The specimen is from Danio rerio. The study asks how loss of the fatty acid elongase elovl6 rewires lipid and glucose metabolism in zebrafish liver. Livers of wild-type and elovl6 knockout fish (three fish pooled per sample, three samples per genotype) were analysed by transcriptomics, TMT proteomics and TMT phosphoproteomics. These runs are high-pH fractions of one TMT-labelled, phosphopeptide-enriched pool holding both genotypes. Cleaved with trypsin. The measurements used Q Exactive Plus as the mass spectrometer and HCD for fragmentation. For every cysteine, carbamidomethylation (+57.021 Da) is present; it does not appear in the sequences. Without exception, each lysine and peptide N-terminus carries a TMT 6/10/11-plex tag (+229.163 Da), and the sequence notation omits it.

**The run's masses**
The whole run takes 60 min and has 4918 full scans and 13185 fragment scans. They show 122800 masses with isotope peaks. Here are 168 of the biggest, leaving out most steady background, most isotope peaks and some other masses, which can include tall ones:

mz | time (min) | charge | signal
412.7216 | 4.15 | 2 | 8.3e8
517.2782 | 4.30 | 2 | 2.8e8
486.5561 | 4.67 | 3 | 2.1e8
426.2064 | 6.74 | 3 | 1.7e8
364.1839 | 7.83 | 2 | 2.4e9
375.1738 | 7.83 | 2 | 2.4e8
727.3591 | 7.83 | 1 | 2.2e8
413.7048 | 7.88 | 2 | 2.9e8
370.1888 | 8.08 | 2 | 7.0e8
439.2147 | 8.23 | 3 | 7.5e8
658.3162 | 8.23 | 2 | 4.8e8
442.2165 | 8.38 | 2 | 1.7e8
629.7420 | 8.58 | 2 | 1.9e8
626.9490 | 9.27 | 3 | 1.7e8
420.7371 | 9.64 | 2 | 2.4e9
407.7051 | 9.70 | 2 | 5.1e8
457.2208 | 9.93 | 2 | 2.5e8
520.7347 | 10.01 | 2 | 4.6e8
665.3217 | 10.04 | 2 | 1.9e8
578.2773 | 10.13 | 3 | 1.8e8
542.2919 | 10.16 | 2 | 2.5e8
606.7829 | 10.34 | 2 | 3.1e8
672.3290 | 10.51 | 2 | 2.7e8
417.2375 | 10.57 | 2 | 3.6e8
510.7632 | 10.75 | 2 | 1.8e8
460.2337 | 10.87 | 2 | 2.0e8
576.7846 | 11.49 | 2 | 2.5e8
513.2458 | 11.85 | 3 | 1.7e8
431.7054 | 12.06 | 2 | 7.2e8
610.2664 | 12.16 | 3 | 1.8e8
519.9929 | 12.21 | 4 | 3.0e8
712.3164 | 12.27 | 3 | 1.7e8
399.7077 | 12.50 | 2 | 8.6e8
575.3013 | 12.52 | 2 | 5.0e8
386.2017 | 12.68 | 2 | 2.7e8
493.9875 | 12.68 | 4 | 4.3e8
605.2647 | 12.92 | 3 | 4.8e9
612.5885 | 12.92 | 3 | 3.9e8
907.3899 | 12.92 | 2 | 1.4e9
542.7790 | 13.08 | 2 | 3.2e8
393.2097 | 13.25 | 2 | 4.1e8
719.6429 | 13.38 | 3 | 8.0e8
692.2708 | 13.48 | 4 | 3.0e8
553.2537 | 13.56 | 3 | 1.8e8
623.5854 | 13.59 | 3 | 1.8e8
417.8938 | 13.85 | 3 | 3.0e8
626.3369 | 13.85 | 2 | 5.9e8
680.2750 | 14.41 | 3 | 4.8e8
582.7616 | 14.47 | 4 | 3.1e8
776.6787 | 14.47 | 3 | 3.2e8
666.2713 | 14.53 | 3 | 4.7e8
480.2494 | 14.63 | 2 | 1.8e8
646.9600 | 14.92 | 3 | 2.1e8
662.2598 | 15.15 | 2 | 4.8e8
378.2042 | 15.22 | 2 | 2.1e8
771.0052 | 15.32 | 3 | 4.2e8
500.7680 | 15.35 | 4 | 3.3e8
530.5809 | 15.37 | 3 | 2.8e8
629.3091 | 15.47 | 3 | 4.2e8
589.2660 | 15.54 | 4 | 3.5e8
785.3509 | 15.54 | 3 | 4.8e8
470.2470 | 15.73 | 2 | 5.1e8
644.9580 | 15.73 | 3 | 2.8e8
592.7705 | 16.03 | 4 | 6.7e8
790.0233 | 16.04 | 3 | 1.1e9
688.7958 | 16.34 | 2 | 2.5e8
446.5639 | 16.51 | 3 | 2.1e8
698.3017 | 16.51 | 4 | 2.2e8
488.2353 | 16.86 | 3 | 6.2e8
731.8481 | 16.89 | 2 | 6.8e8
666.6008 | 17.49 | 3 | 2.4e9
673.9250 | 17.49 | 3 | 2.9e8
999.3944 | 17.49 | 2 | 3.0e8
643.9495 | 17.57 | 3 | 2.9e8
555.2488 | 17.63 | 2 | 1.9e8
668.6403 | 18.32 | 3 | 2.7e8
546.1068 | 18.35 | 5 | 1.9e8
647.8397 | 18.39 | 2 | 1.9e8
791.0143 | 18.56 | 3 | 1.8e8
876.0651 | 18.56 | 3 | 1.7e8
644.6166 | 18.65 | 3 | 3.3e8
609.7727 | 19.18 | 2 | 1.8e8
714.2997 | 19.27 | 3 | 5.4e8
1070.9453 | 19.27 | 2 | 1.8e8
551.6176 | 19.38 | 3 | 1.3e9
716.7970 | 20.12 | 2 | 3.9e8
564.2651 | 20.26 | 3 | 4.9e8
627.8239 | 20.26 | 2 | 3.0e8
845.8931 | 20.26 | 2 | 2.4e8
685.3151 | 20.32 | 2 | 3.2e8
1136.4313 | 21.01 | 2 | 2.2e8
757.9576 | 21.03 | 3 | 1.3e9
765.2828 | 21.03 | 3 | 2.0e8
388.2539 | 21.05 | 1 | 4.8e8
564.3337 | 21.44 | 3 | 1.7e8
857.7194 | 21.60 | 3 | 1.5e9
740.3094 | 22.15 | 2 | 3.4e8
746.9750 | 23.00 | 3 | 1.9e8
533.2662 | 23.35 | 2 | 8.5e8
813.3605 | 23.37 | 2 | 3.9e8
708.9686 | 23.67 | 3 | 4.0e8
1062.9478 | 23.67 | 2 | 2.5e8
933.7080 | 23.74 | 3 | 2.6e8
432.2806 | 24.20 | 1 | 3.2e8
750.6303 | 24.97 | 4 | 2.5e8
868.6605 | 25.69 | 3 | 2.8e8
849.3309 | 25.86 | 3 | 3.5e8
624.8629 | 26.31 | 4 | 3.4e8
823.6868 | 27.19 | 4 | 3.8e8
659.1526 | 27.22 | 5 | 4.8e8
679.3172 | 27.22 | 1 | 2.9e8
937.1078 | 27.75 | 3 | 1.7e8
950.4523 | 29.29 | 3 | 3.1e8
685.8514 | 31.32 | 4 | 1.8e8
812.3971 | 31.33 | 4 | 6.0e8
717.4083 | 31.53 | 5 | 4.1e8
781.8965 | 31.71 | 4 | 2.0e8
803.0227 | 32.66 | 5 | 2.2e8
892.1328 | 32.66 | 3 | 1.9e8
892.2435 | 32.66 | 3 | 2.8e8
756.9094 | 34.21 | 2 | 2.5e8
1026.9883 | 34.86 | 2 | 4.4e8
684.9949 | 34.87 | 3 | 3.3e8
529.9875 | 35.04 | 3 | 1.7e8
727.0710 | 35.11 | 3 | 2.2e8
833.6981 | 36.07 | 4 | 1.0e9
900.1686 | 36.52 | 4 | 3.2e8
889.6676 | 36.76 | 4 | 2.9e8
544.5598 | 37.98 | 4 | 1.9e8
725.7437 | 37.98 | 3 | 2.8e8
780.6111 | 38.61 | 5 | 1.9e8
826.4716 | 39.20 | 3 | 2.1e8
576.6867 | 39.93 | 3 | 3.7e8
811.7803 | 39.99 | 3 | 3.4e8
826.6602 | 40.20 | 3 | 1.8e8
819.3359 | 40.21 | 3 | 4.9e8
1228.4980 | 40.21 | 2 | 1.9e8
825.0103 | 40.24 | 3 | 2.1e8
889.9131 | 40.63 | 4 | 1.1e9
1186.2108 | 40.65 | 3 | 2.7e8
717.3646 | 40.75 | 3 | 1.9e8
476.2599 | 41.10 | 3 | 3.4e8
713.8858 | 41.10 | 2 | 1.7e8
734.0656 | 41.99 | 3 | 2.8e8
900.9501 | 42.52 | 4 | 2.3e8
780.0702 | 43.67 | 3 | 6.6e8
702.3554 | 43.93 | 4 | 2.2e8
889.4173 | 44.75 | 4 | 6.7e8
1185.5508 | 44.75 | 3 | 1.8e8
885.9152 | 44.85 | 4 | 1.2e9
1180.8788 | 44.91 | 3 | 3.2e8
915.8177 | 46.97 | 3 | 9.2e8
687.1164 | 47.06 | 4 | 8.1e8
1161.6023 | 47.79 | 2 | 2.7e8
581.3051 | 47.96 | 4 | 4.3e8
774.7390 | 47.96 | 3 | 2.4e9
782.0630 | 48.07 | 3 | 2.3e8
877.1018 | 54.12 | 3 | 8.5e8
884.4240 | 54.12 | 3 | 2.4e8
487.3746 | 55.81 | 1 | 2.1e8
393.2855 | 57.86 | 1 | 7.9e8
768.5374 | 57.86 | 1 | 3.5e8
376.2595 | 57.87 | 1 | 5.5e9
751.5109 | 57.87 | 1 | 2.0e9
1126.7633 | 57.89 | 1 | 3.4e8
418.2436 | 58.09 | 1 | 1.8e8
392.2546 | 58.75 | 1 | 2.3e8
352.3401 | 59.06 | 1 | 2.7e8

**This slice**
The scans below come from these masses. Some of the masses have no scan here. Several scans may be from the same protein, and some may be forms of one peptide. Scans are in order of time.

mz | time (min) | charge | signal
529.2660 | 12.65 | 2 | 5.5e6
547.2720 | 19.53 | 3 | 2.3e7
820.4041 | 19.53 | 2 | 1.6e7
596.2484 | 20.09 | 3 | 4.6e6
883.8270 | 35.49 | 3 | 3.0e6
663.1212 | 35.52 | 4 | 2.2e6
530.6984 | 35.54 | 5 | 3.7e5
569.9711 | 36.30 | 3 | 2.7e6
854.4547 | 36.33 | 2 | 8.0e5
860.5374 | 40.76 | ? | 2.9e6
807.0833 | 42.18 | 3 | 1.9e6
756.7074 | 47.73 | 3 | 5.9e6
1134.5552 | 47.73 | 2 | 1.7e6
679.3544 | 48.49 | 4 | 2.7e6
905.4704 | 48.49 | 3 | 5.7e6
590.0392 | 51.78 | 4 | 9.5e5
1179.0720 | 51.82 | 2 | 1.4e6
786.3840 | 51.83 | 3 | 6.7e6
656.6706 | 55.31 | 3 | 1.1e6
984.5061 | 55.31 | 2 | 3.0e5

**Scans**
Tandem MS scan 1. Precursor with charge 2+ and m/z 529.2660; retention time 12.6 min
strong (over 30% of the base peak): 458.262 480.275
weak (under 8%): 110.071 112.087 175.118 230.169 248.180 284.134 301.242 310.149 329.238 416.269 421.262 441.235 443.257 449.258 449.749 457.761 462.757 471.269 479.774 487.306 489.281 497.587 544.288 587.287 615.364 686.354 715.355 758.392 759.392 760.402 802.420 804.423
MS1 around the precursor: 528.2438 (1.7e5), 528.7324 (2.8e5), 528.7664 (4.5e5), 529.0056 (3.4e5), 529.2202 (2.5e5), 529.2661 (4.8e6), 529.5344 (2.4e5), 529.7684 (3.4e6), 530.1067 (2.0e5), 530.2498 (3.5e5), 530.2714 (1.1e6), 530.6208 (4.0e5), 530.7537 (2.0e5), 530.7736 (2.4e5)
Call: VSAQTS[+79.9663]R
Confidence: 45%
Runners-up: VSAQT[+79.9663]SR (20%)
The peaks do not settle the modification site.
From: Dystonin isoform X11 (dst, A0AC58H3J0), if the peptide is right
Assignments for the leading candidate: y1+ at 175.118, b1+ at 329.238, b2+ at 416.269, b3+ at 487.306, b4+ at 615.364, a1+ at 301.242, p-H3PO4++ at 480.275, R-NH3 immonium at 112.087, cleaved tag at 230.169

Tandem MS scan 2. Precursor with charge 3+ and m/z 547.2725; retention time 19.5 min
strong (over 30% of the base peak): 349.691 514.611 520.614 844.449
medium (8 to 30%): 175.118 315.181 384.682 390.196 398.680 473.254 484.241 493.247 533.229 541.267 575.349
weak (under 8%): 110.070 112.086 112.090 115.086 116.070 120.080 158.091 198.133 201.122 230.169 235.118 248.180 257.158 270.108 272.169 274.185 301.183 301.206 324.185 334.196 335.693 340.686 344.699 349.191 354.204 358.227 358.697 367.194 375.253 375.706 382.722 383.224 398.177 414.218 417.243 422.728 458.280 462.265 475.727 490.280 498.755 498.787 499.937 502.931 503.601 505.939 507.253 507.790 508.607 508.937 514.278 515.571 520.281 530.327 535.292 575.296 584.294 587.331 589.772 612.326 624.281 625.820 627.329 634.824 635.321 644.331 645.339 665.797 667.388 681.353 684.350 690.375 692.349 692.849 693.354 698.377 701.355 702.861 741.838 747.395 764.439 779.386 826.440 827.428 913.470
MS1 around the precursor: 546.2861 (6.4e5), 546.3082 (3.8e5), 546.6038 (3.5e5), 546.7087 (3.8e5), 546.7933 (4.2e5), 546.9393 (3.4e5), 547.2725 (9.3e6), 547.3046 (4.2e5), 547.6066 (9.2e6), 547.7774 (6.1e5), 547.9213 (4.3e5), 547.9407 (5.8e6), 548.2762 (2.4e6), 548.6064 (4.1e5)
Call: AGDRS[+79.9663]PGDLSTVR
Confidence: 99%
From: Pleckstrin homology domain-containing family A member 5 isoform X1 (plekha5, A0A8M2BBV2)
Assignments: y1+ at 175.118, y2+ at 274.185, y4+ at 462.265, y5+ at 575.349, y6+ at 690.375, y7+ at 747.395, y8+ at 844.449, y8++ at 422.728, b1+ at 301.206, b2+ at 358.227, b3+ at 473.254, b4++ at 315.181, b5++ at 398.680, b8++ at 533.229, b9++ at 589.772, y1-NH3+ at 158.091, y2-NH3+ at 257.158, y8-H2O+ at 826.440, y8-NH3+ at 827.428, y8-NH3++ at 414.218, y9-H3PO4+ at 913.470, y10-H3PO4++ at 535.292, b4-NH3+ at 612.326, b5-H3PO4+ at 698.377, b5-H3PO4++ at 349.691, b8-H3PO4++ at 484.241, b10-H3PO4++ at 584.294, b10-H2O++ at 624.281, b11-H3PO4++ at 634.824, b12-H3PO4++ at 684.350, p-H3PO4+++ at 514.611, p-H2O+++ at 541.267, int LS at 201.122, int PGD at 270.108, R-NH3 immonium at 112.086, cleaved tag at 230.169, b11-H3PO4++ isotope at 635.321

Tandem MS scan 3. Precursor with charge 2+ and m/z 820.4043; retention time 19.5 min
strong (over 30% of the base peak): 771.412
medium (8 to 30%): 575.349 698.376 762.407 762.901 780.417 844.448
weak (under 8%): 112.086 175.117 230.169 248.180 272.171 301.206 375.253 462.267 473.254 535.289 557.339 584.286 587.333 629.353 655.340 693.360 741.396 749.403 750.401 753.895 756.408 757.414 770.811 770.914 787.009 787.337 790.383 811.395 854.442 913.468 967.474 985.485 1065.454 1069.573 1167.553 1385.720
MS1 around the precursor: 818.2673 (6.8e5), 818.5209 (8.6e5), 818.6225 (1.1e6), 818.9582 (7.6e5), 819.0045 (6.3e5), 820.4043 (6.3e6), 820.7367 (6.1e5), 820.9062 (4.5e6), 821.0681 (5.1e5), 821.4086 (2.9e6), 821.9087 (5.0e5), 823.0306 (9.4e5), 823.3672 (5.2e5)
Same neutral mass as scan 2, at another charge and at about the same time. Recurring here: that scan's b1+, b3+, y1+, y4+, y5+ and y8+.
Call: AGDRS[+79.9663]PGDLSTVR
Confidence: 99%
From: Pleckstrin homology domain-containing family A member 5 isoform X1 (plekha5, A0A8M2BBV2)
Assignments: y1+ at 175.117, y4+ at 462.267, y5+ at 575.349, y8+ at 844.448, y10+ at 1167.553, b1+ at 301.206, b3+ at 473.254, b4+ at 629.353, b8+ at 1065.454, y5-H2O+ at 557.339, y9-H3PO4+ at 913.468, y10-H3PO4+ at 1069.573, y10-H3PO4++ at 535.289, b5-H3PO4+ at 698.376, b8-H3PO4+ at 967.474, p-H3PO4++ at 771.412, p-H2O++ at 811.395, R-NH3 immonium at 112.086, cleaved tag at 230.169

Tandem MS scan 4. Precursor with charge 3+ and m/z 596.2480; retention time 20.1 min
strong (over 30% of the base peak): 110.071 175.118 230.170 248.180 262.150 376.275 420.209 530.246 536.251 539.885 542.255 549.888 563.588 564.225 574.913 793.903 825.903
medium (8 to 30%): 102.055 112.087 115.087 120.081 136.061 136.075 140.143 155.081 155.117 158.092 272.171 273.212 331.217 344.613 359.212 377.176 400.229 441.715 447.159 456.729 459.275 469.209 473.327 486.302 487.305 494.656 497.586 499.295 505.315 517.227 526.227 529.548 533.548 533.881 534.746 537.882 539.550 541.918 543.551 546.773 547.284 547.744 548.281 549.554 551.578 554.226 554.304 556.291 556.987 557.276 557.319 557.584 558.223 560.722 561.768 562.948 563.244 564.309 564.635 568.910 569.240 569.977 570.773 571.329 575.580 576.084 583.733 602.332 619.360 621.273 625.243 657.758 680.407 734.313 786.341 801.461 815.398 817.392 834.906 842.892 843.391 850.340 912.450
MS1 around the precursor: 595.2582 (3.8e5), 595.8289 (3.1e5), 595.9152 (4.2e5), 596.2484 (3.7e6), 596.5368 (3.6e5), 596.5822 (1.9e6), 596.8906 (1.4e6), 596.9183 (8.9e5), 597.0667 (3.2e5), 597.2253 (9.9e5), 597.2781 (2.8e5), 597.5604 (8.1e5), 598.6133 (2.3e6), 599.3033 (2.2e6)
Call: no reliable match

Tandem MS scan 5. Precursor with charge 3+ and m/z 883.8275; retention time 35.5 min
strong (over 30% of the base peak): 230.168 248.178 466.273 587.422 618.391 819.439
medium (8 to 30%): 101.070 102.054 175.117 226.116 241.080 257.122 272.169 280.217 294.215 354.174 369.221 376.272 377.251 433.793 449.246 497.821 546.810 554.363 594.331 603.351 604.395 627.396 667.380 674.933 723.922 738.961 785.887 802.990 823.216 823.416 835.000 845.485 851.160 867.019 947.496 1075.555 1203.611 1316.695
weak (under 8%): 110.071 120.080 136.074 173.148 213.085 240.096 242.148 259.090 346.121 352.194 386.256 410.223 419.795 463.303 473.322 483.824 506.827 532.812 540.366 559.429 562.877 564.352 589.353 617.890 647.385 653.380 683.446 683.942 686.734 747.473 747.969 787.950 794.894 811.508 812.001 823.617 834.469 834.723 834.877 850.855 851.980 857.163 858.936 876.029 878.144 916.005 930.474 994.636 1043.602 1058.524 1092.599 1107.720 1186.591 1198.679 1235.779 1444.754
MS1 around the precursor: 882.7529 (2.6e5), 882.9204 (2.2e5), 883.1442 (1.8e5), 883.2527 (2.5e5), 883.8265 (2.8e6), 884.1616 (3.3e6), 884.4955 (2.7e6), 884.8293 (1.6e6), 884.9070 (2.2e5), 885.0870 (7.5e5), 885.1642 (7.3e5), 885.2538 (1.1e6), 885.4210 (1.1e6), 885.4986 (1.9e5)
Call: KPS[+79.9663]LQLQLQQQPQQPPPR
Confidence: 99%
From: Unconventional myosin-XVIIIa isoform X14 (myo18ab, A0AB32T3Q9)
Assignments: y1+ at 175.117, y2+ at 272.169, y3+ at 369.221, y4+ at 466.273, y5+ at 594.331, y7+ at 819.439, y7++ at 410.223, y8+ at 947.496, y9+ at 1075.555, y10+ at 1203.611, y11+ at 1316.695, y12+ at 1444.754, b1+ at 587.422, b1++ at 294.215, b5++ at 546.810, b6++ at 603.351, b7++ at 667.380, b8++ at 723.922, b9++ at 787.950, b10++ at 851.980, b11++ at 916.005, b14++ at 1092.599, y3-NH3+ at 352.194, y4-NH3+ at 449.246, y8-NH3+ at 930.474, y9-NH3+ at 1058.524, y10-NH3+ at 1186.591, b3-H3PO4++ at 377.251, b4-H3PO4++ at 433.793, b5-H3PO4+ at 994.636, b5-H3PO4++ at 497.821, b6-H3PO4+ at 1107.720, b6-H3PO4++ at 554.363, b7-H3PO4+ at 1235.779, b7-H3PO4++ at 618.391, b8-H3PO4++ at 674.933, b9-H3PO4++ at 738.961, b10-H3PO4++ at 802.990, b11-H3PO4++ at 867.019, b14-H3PO4++ at 1043.602, a1+ at 559.429, p-H3PO4+++ at 851.160, p-NH3+++ at 878.144, int QP at 226.116, int LQ at 242.148, int QQ at 257.122, int QQP at 354.174, Q immonium at 101.070, cleaved tag at 230.168

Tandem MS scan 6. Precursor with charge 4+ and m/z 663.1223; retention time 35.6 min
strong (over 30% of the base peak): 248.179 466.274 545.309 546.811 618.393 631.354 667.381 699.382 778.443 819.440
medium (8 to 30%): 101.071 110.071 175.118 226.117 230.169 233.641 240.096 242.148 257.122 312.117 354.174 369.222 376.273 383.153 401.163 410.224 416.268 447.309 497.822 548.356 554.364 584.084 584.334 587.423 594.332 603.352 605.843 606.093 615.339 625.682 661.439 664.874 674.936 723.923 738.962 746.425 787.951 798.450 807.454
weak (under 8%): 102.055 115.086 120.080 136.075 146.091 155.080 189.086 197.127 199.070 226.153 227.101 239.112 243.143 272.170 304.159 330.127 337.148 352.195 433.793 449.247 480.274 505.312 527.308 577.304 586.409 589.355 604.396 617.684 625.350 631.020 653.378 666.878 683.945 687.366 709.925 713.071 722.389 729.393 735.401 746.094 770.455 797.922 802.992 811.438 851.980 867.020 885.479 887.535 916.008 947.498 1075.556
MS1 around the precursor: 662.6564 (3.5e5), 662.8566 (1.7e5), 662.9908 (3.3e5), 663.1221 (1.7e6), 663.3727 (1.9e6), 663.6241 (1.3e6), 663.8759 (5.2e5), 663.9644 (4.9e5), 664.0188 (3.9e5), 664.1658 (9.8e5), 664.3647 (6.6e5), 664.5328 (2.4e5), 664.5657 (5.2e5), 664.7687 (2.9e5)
The same neutral mass as scan 5, at another charge and at about the same time. The peaks in common include scan 5's y2+, y3+, y4+, y5+, y7+, y7++, y8+ and y9+.
Call: KPS[+79.9663]LQLQLQQQPQQPPPR
Confidence: 99%
From: Unconventional myosin-XVIIIa isoform X14 (myo18ab, A0AB32T3Q9)
Assignments: y1+ at 175.118, y2+ at 272.170, y3+ at 369.222, y4+ at 466.274, y4++ at 233.641, y5+ at 594.332, y6+ at 722.389, y7+ at 819.440, y7++ at 410.224, y8+ at 947.498, y9+ at 1075.556, b1+ at 587.423, b5++ at 546.811, b6++ at 603.352, b7++ at 667.381, b8++ at 723.923, b9++ at 787.951, b10++ at 851.980, b11++ at 916.008, y3-NH3+ at 352.195, y4-NH3+ at 449.247, y5-NH3+ at 577.304, b4-H3PO4++ at 433.793, b5-H3PO4++ at 497.822, b6-H3PO4++ at 554.364, b7-H3PO4++ at 618.393, b8-H3PO4++ at 674.936, b9-H3PO4++ at 738.962, b10-H3PO4++ at 802.992, b11-H3PO4++ at 867.020, int QQP at 354.174, Q immonium at 101.071, cleaved tag at 230.169

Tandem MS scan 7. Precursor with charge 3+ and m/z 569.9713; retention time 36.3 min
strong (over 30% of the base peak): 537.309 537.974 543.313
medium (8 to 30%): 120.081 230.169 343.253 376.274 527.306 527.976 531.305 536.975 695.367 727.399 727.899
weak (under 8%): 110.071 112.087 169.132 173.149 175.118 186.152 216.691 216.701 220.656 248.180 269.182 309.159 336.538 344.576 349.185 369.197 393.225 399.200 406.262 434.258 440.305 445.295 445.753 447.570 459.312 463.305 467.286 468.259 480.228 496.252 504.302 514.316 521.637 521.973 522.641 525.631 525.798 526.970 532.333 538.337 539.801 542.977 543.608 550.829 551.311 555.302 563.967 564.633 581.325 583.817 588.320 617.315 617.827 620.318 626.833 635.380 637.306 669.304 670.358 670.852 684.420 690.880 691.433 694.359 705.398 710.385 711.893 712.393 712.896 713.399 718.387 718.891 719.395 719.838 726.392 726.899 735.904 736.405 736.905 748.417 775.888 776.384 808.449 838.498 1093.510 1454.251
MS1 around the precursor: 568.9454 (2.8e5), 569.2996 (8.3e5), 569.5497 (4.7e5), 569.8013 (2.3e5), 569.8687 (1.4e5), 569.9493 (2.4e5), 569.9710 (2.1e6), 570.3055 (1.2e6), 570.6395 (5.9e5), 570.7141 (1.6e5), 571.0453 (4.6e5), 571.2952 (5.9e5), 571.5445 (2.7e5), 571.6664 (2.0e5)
Call: GFFNLNRS[+79.9663]SK
Confidence: 85%
Runners-up: GFFNLNRSS[+79.9663]K (10%)
The peaks do not settle the modification site.
From: Unconventional myosin-XVIIIa isoform X14 (myo18ab, A0AB32T3Q9)
Assignments for the leading candidate: y1+ at 376.274, y2+ at 463.305, b2+ at 434.258, b3+ at 581.325, b4+ at 695.367, b5+ at 808.449, b7++ at 539.801, y2-H2O+ at 445.295, b9-H3PO4++ at 617.827, a2+ at 406.262, p-H3PO4+++ at 537.309, p-H2O+++ at 563.967, R-NH3 immonium at 112.087, F immonium at 120.081, cleaved tag at 230.169

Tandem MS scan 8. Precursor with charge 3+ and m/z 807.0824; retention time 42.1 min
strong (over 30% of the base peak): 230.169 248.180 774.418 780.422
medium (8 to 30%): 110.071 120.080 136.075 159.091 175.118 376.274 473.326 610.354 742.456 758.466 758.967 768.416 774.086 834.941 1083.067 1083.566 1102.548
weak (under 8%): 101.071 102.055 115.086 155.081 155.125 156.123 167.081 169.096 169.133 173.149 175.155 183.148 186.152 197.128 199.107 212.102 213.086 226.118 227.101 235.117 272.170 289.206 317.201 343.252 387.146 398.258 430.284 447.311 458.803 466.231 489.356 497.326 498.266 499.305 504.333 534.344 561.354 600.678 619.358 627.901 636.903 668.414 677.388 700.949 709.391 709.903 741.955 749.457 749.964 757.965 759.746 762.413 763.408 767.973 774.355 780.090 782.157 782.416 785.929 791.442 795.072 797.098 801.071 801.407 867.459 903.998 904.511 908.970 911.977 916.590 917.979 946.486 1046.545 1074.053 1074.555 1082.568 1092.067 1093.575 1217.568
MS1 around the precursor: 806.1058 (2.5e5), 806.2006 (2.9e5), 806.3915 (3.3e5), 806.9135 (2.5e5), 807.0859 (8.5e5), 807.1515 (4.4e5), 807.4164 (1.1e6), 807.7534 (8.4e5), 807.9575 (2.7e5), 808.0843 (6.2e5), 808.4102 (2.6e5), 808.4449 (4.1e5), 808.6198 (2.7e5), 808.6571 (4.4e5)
Call: SLS[+79.9663]FTKDSTYYTLQAR
Confidence: 95%
From: Pleckstrin homology domain-containing family A member 5 isoform X1 (plekha5, A0A8M2BBV2)
Assignments: y1+ at 175.118, y9+ at 1102.548, y10+ at 1217.568, y13++ at 911.977, b1+ at 317.201, b2+ at 430.284, y14-H3PO4++ at 946.486, b3-H3PO4+ at 499.305, b7-H3PO4++ at 610.354, b10-H3PO4++ at 785.929, b11-H3PO4++ at 867.459, b12-H3PO4++ at 917.979, a1+ at 289.206, p-H3PO4+++ at 774.418, p-H2O+++ at 801.071, p-NH3+++ at 801.407, Q immonium at 101.071, F immonium at 120.080, Y immonium at 136.075, cleaved tag at 230.169

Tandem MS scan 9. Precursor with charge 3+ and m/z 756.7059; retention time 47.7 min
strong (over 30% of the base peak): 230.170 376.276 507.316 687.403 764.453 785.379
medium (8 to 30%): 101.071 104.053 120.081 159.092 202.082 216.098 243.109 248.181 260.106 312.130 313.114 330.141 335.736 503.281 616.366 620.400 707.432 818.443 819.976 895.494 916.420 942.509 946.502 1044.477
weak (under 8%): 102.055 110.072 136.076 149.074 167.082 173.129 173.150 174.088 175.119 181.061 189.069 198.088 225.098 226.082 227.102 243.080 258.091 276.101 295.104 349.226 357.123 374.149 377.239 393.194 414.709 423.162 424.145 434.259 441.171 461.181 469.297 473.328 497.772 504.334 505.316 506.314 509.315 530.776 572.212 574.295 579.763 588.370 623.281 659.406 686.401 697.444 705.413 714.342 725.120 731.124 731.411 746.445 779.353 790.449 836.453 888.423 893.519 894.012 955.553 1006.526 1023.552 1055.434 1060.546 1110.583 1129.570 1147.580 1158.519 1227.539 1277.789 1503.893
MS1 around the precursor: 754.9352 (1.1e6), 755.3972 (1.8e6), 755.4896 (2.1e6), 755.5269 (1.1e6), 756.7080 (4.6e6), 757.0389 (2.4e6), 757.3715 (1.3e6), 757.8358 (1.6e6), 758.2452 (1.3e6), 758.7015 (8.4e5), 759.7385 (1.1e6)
Call: FGS[+79.9663]LAMQNSQMGSIMK
Confidence: 99%
From: Unconventional myosin-XVIIIa isoform X14 (myo18ab, A0AB32T3Q9)
Assignments: y1+ at 376.276, y2+ at 507.316, y3+ at 620.400, y4+ at 707.432, y5+ at 764.453, y6+ at 895.494, y7+ at 1023.552, y8+ at 1110.583, b1+ at 377.239, b2+ at 434.259, b4+ at 714.342, b5+ at 785.379, b6+ at 916.420, b7+ at 1044.477, b8+ at 1158.519, y5-H2O+ at 746.445, y7-NH3+ at 1006.526, b3-H3PO4+ at 503.281, b4-H3PO4+ at 616.366, b5-H3PO4+ at 687.403, b6-H3PO4+ at 818.443, b7-H3PO4+ at 946.502, b8-H3PO4+ at 1060.546, b9-H3PO4+ at 1147.580, b9-H2O+ at 1227.539, a6+ at 888.423, int NS-CO at 174.088, int MG at 189.069, int SQ-H2O at 198.088, int NS at 202.082, int SQ at 216.098, int QN at 243.109, int MGS-H2O at 258.091, int MQ at 260.106, int MGS at 276.101, int QNS-H2O at 312.130, int QNS at 330.141, int MQN at 374.149, int MQNS at 461.181, Q immonium at 101.071, M immonium at 104.053, F immonium at 120.081, cleaved tag at 230.170

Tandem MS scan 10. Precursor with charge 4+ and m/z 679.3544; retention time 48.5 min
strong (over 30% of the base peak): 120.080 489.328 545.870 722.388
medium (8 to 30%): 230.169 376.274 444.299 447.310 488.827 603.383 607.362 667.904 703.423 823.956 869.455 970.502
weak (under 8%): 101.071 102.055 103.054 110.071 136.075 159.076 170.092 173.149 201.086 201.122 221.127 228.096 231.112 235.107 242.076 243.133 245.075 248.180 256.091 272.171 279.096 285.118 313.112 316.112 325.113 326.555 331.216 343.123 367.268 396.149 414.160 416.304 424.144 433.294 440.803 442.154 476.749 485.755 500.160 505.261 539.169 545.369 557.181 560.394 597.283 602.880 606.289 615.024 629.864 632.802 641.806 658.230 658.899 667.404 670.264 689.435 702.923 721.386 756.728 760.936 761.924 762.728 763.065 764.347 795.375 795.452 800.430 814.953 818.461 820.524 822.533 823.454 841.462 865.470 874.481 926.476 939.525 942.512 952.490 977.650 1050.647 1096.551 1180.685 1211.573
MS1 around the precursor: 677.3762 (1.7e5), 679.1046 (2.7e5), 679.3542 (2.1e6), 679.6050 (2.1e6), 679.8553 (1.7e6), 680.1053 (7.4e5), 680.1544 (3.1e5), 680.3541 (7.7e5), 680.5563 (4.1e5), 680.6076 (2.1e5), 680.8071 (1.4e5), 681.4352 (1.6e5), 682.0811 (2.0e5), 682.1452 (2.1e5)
Call: TLYDFTGS[+79.9663]DAEDLPFKK
Confidence: 99%
From: Crk-like protein (crkl, Q6PH06)
Assignments: y1+ at 376.274, y2++ at 367.268, y3++ at 440.803, y4+ at 977.650, y4++ at 489.328, y4+++ at 326.555, y5++ at 545.870, y6++ at 603.383, y7++ at 667.904, y8++ at 703.423, y9++ at 760.936, b1+ at 331.216, b2+ at 444.299, b3+ at 607.362, b4+ at 722.388, b5+ at 869.455, b6+ at 970.502, y7-H2O++ at 658.899, y10-H3PO4++ at 795.452, y11-H3PO4++ at 823.956, y12-H3PO4++ at 874.481, b6-H2O+ at 952.490, b8-H3PO4+ at 1096.551, b9-H3PO4+ at 1211.573, a2+ at 416.304, a5+ at 841.462, a6+ at 942.512, int TG at 159.076, int AE at 201.086, int ED at 245.075, int YD at 279.096, int DAE at 316.112, E immonium at 102.055, F immonium at 120.080, Y immonium at 136.075, cleaved tag at 230.169

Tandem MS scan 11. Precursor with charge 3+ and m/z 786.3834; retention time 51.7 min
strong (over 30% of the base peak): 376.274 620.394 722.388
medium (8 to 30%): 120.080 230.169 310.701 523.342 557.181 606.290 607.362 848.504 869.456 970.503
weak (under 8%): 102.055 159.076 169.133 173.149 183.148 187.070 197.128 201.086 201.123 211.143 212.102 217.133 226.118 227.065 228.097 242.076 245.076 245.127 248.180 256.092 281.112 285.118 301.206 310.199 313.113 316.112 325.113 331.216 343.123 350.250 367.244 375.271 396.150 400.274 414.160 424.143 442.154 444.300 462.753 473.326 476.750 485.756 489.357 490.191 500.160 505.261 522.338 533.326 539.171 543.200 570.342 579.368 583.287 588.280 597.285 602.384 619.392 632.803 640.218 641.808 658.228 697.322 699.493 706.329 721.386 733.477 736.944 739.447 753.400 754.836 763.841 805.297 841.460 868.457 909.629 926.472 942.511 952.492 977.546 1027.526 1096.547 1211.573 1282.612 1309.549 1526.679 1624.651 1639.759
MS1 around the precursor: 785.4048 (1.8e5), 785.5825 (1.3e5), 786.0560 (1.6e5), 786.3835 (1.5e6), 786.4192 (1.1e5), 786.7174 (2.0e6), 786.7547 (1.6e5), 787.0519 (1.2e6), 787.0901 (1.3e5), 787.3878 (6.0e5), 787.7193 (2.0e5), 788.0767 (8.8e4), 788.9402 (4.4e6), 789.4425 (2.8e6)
Against scan 10, the neutral mass is about 357.26 Da lighter. The peaks in common include scan 10's b1+, b2+, b3+, b4+, b5+, b6+ and y1+. Shifted by that mass, divided by the ion's charge: scan 10's y4+ to 620.394 (y3+ here), y4++ to 310.701 (y3++ here), y5++ to 367.244 (y4++ here).
Call: TLYDFTGS[+79.9663]DAEDLPFK
Confidence: 99%
From: Crk-like protein (crkl, Q6PH06)
Assignments: y1+ at 376.274, y2+ at 523.342, y3+ at 620.394, y3++ at 310.701, y4+ at 733.477, y4++ at 367.244, y5+ at 848.504, y6+ at 977.546, b1+ at 331.216, b2+ at 444.300, b3+ at 607.362, b4+ at 722.388, b5+ at 869.456, b6+ at 970.503, b7+ at 1027.526, b9+ at 1309.549, b12+ at 1624.651, y3-H2O+ at 602.384, b6-H2O+ at 952.492, b8-H3PO4+ at 1096.547, b9-H3PO4+ at 1211.573, b10-H3PO4+ at 1282.612, b12-H3PO4+ at 1526.679, b13-H3PO4+ at 1639.759, a3+ at 579.368, a5+ at 841.460, a6+ at 942.511, int TG at 159.076, int LP-CO at 183.148, int DA at 187.070, int AE at 201.086, int LP at 211.143, int PF-CO at 217.133, int ED-H2O at 227.065, int ED at 245.076, int PF at 245.127, int DAE at 316.112, E immonium at 102.055, F immonium at 120.080, cleaved tag at 230.169

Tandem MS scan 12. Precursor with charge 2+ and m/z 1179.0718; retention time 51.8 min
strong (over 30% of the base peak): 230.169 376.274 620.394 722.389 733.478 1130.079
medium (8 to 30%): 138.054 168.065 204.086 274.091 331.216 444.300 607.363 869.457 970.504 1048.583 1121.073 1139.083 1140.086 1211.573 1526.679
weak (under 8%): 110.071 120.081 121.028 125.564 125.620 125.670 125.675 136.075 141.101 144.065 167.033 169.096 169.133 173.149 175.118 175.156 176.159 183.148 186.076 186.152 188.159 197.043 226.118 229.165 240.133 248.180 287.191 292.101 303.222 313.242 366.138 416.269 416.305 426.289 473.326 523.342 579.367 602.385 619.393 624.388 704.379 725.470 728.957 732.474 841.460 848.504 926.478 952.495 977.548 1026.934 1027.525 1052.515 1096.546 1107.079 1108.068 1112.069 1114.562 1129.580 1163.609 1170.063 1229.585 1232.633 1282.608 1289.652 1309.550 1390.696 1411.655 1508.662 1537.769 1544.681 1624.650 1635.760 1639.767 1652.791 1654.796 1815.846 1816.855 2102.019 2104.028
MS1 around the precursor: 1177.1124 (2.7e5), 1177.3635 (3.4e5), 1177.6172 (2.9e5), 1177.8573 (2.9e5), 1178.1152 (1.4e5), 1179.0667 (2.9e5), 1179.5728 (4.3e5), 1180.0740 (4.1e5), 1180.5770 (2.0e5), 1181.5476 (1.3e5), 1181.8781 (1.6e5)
The same neutral mass as scan 11, in a different charge state and at about the same time. Recurring here: scan 11's b9+, b12+, y1+, y2+, y3+, y4+, y5+ and y6+.
Call: TLYDFTGS[+79.9663]DAEDLPFK
Confidence: 99%
From: Crk-like protein (crkl, Q6PH06)
Assignments: y1+ at 376.274, y2+ at 523.342, y3+ at 620.394, y4+ at 733.478, y5+ at 848.504, y6+ at 977.548, y7+ at 1048.583, y8+ at 1163.609, b1+ at 331.216, b2+ at 444.300, b3+ at 607.363, b4+ at 722.389, b5+ at 869.457, b6+ at 970.504, b7+ at 1027.525, b9+ at 1309.550, b12+ at 1624.650, y3-H2O+ at 602.385, y9-H3PO4+ at 1232.633, y10-H3PO4+ at 1289.652, y11-H3PO4+ at 1390.696, y12-H3PO4+ at 1537.769, y13-H3PO4+ at 1652.791, y14-H3PO4+ at 1815.846, b2-H2O+ at 426.289, b4-H2O+ at 704.379, b6-H2O+ at 952.495, b8-H3PO4+ at 1096.546, b9-H3PO4+ at 1211.573, b10-H3PO4+ at 1282.608, b11-H3PO4+ at 1411.655, b12-H3PO4+ at 1526.679, b13-H3PO4+ at 1639.767, a1+ at 303.222, a2+ at 416.305, a3+ at 579.367, a5+ at 841.460, p-H3PO4++ at 1130.079, p-H2O++ at 1170.063, F immonium at 120.081, Y immonium at 136.075, cleaved tag at 230.169, y14-H3PO4+ isotope at 1816.855

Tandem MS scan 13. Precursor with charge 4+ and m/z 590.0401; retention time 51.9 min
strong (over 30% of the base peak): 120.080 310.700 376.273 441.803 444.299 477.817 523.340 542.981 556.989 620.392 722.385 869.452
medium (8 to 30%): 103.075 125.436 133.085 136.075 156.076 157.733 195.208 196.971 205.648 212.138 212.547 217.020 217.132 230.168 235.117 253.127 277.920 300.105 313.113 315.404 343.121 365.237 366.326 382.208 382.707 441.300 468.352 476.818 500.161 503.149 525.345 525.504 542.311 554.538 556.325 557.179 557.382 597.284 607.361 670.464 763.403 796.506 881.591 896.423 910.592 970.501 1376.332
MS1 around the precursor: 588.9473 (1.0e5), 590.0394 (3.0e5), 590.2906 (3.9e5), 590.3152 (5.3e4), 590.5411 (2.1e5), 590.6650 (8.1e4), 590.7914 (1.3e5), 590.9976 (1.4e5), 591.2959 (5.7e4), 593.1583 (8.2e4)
The same neutral mass as scan 12, in a different charge state and at about the same time. Recurring here: scan 12's b2+, b3+, b4+, b5+, b6+, y1+, y2+ and y3+.
Call: TLYDFTGS[+79.9663]DAEDLPFK
Confidence: 98%
From: Crk-like protein (crkl, Q6PH06)
Assignments: y1+ at 376.273, y2+ at 523.340, y3+ at 620.392, y3++ at 310.700, b2+ at 444.299, b3+ at 607.361, b4+ at 722.385, b5+ at 869.452, b6+ at 970.501, F immonium at 120.080, Y immonium at 136.075, cleaved tag at 230.168

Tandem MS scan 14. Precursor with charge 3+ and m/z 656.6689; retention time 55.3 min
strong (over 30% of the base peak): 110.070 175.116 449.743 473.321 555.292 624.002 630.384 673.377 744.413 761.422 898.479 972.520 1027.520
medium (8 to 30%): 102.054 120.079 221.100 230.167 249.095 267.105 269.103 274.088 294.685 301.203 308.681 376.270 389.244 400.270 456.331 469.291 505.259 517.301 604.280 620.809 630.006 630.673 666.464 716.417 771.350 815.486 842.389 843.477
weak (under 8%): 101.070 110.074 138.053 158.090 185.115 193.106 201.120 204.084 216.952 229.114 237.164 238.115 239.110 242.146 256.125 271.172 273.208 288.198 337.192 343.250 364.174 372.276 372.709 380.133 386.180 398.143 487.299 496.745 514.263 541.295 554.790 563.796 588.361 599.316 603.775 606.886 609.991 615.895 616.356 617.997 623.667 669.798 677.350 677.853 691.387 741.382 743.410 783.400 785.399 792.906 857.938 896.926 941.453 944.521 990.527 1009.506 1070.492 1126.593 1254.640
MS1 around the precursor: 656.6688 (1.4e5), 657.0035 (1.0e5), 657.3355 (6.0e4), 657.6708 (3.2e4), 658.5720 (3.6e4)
Call: AVS[+79.9663]FGAVEHMLQTLR
Confidence: 99%
From: Dystonin isoform X11 (dst, A0AC58H3J0)
Assignments: y1+ at 175.116, y2+ at 288.198, y3+ at 389.244, y4+ at 517.301, y5+ at 630.384, y6+ at 761.422, y7+ at 898.479, y7++ at 449.743, y8+ at 1027.520, y8++ at 514.263, y9+ at 1126.593, y9++ at 563.796, y10++ at 599.316, y11+ at 1254.640, b1+ at 301.203, b2+ at 400.270, b5+ at 771.350, b6+ at 842.389, b7+ at 941.453, b8+ at 1070.492, b9++ at 604.280, b10++ at 669.798, y1-NH3+ at 158.090, y2-NH3+ at 271.172, y6-H2O+ at 743.410, y8-H2O+ at 1009.506, y8-H2O++ at 505.259, y9-H2O++ at 554.790, y14-H3PO4++ at 785.399, b3-H3PO4+ at 469.291, b4-H3PO4+ at 616.356, b5-H3PO4+ at 673.377, b6-H3PO4+ at 744.413, b7-H3PO4+ at 843.477, b8-H3PO4+ at 972.520, b9-H3PO4++ at 555.292, b10-H3PO4++ at 620.809, b11-H3PO4++ at 677.350, b12-H3PO4++ at 741.382, a1+ at 273.208, a2+ at 372.276, p-H3PO4+++ at 624.002, int VE-CO at 201.120, int VE at 229.114, int EH-CO at 239.110, int LQ at 242.146, int EH-H2O at 249.095, int EH at 267.105, int HM at 269.103, int EHM-H2O at 380.133, int EHM at 398.143, Q immonium at 101.070, E immonium at 102.054, H immonium at 110.070, F immonium at 120.079, cleaved tag at 230.167, b11-H3PO4++ isotope at 677.853

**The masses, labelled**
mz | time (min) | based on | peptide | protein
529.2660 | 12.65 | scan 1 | VSAQTS[+79.9663]R (only a guess) | dst, if the peptide is right
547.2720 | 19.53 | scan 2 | AGDRS[+79.9663]PGDLSTVR | plekha5
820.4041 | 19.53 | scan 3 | AGDRS[+79.9663]PGDLSTVR | plekha5
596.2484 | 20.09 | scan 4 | unknown | -
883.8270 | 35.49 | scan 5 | KPS[+79.9663]LQLQLQQQPQQPPPR | myo18ab
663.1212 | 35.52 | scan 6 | KPS[+79.9663]LQLQLQQQPQQPPPR | myo18ab
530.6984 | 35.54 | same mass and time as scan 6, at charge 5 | KPS[+79.9663]LQLQLQQQPQQPPPR | myo18ab
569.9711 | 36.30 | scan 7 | GFFNLNRS[+79.9663]SK (site uncertain) | myo18ab
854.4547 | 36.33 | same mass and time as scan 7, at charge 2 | GFFNLNRS[+79.9663]SK (site uncertain) | myo18ab
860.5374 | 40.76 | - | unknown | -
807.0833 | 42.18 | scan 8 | SLS[+79.9663]FTKDSTYYTLQAR | plekha5
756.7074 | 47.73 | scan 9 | FGS[+79.9663]LAMQNSQMGSIMK | myo18ab
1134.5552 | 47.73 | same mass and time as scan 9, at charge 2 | FGS[+79.9663]LAMQNSQMGSIMK | myo18ab
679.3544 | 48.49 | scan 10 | TLYDFTGS[+79.9663]DAEDLPFKK | crkl
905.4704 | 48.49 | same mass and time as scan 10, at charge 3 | TLYDFTGS[+79.9663]DAEDLPFKK | crkl
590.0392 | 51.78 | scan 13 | TLYDFTGS[+79.9663]DAEDLPFK | crkl
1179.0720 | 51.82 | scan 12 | TLYDFTGS[+79.9663]DAEDLPFK | crkl
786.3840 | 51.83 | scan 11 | TLYDFTGS[+79.9663]DAEDLPFK | crkl
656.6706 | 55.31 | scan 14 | AVS[+79.9663]FGAVEHMLQTLR | dst
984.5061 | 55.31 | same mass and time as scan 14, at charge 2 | AVS[+79.9663]FGAVEHMLQTLR | dst

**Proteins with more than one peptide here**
- Scans 2, 3 and 8: 2 peptides of Pleckstrin homology domain-containing family A member 5 isoform X1 (plekha5, A0A8M2BBV2). These scans cover residues 496-508 and 1187-1202 of its 1385 residues.
- Scans 5, 6, 7 and 9: 3 peptides of Unconventional myosin-XVIIIa isoform X14 (myo18ab, A0AB32T3Q9). These scans cover residues 44-53, 128-143 and 184-201 of its 2555 residues.
- Scans 10, 11, 12 and 13: 2 peptides of Crk-like protein (crkl, Q6PH06). These scans cover residues 131-147 of its 305 residues.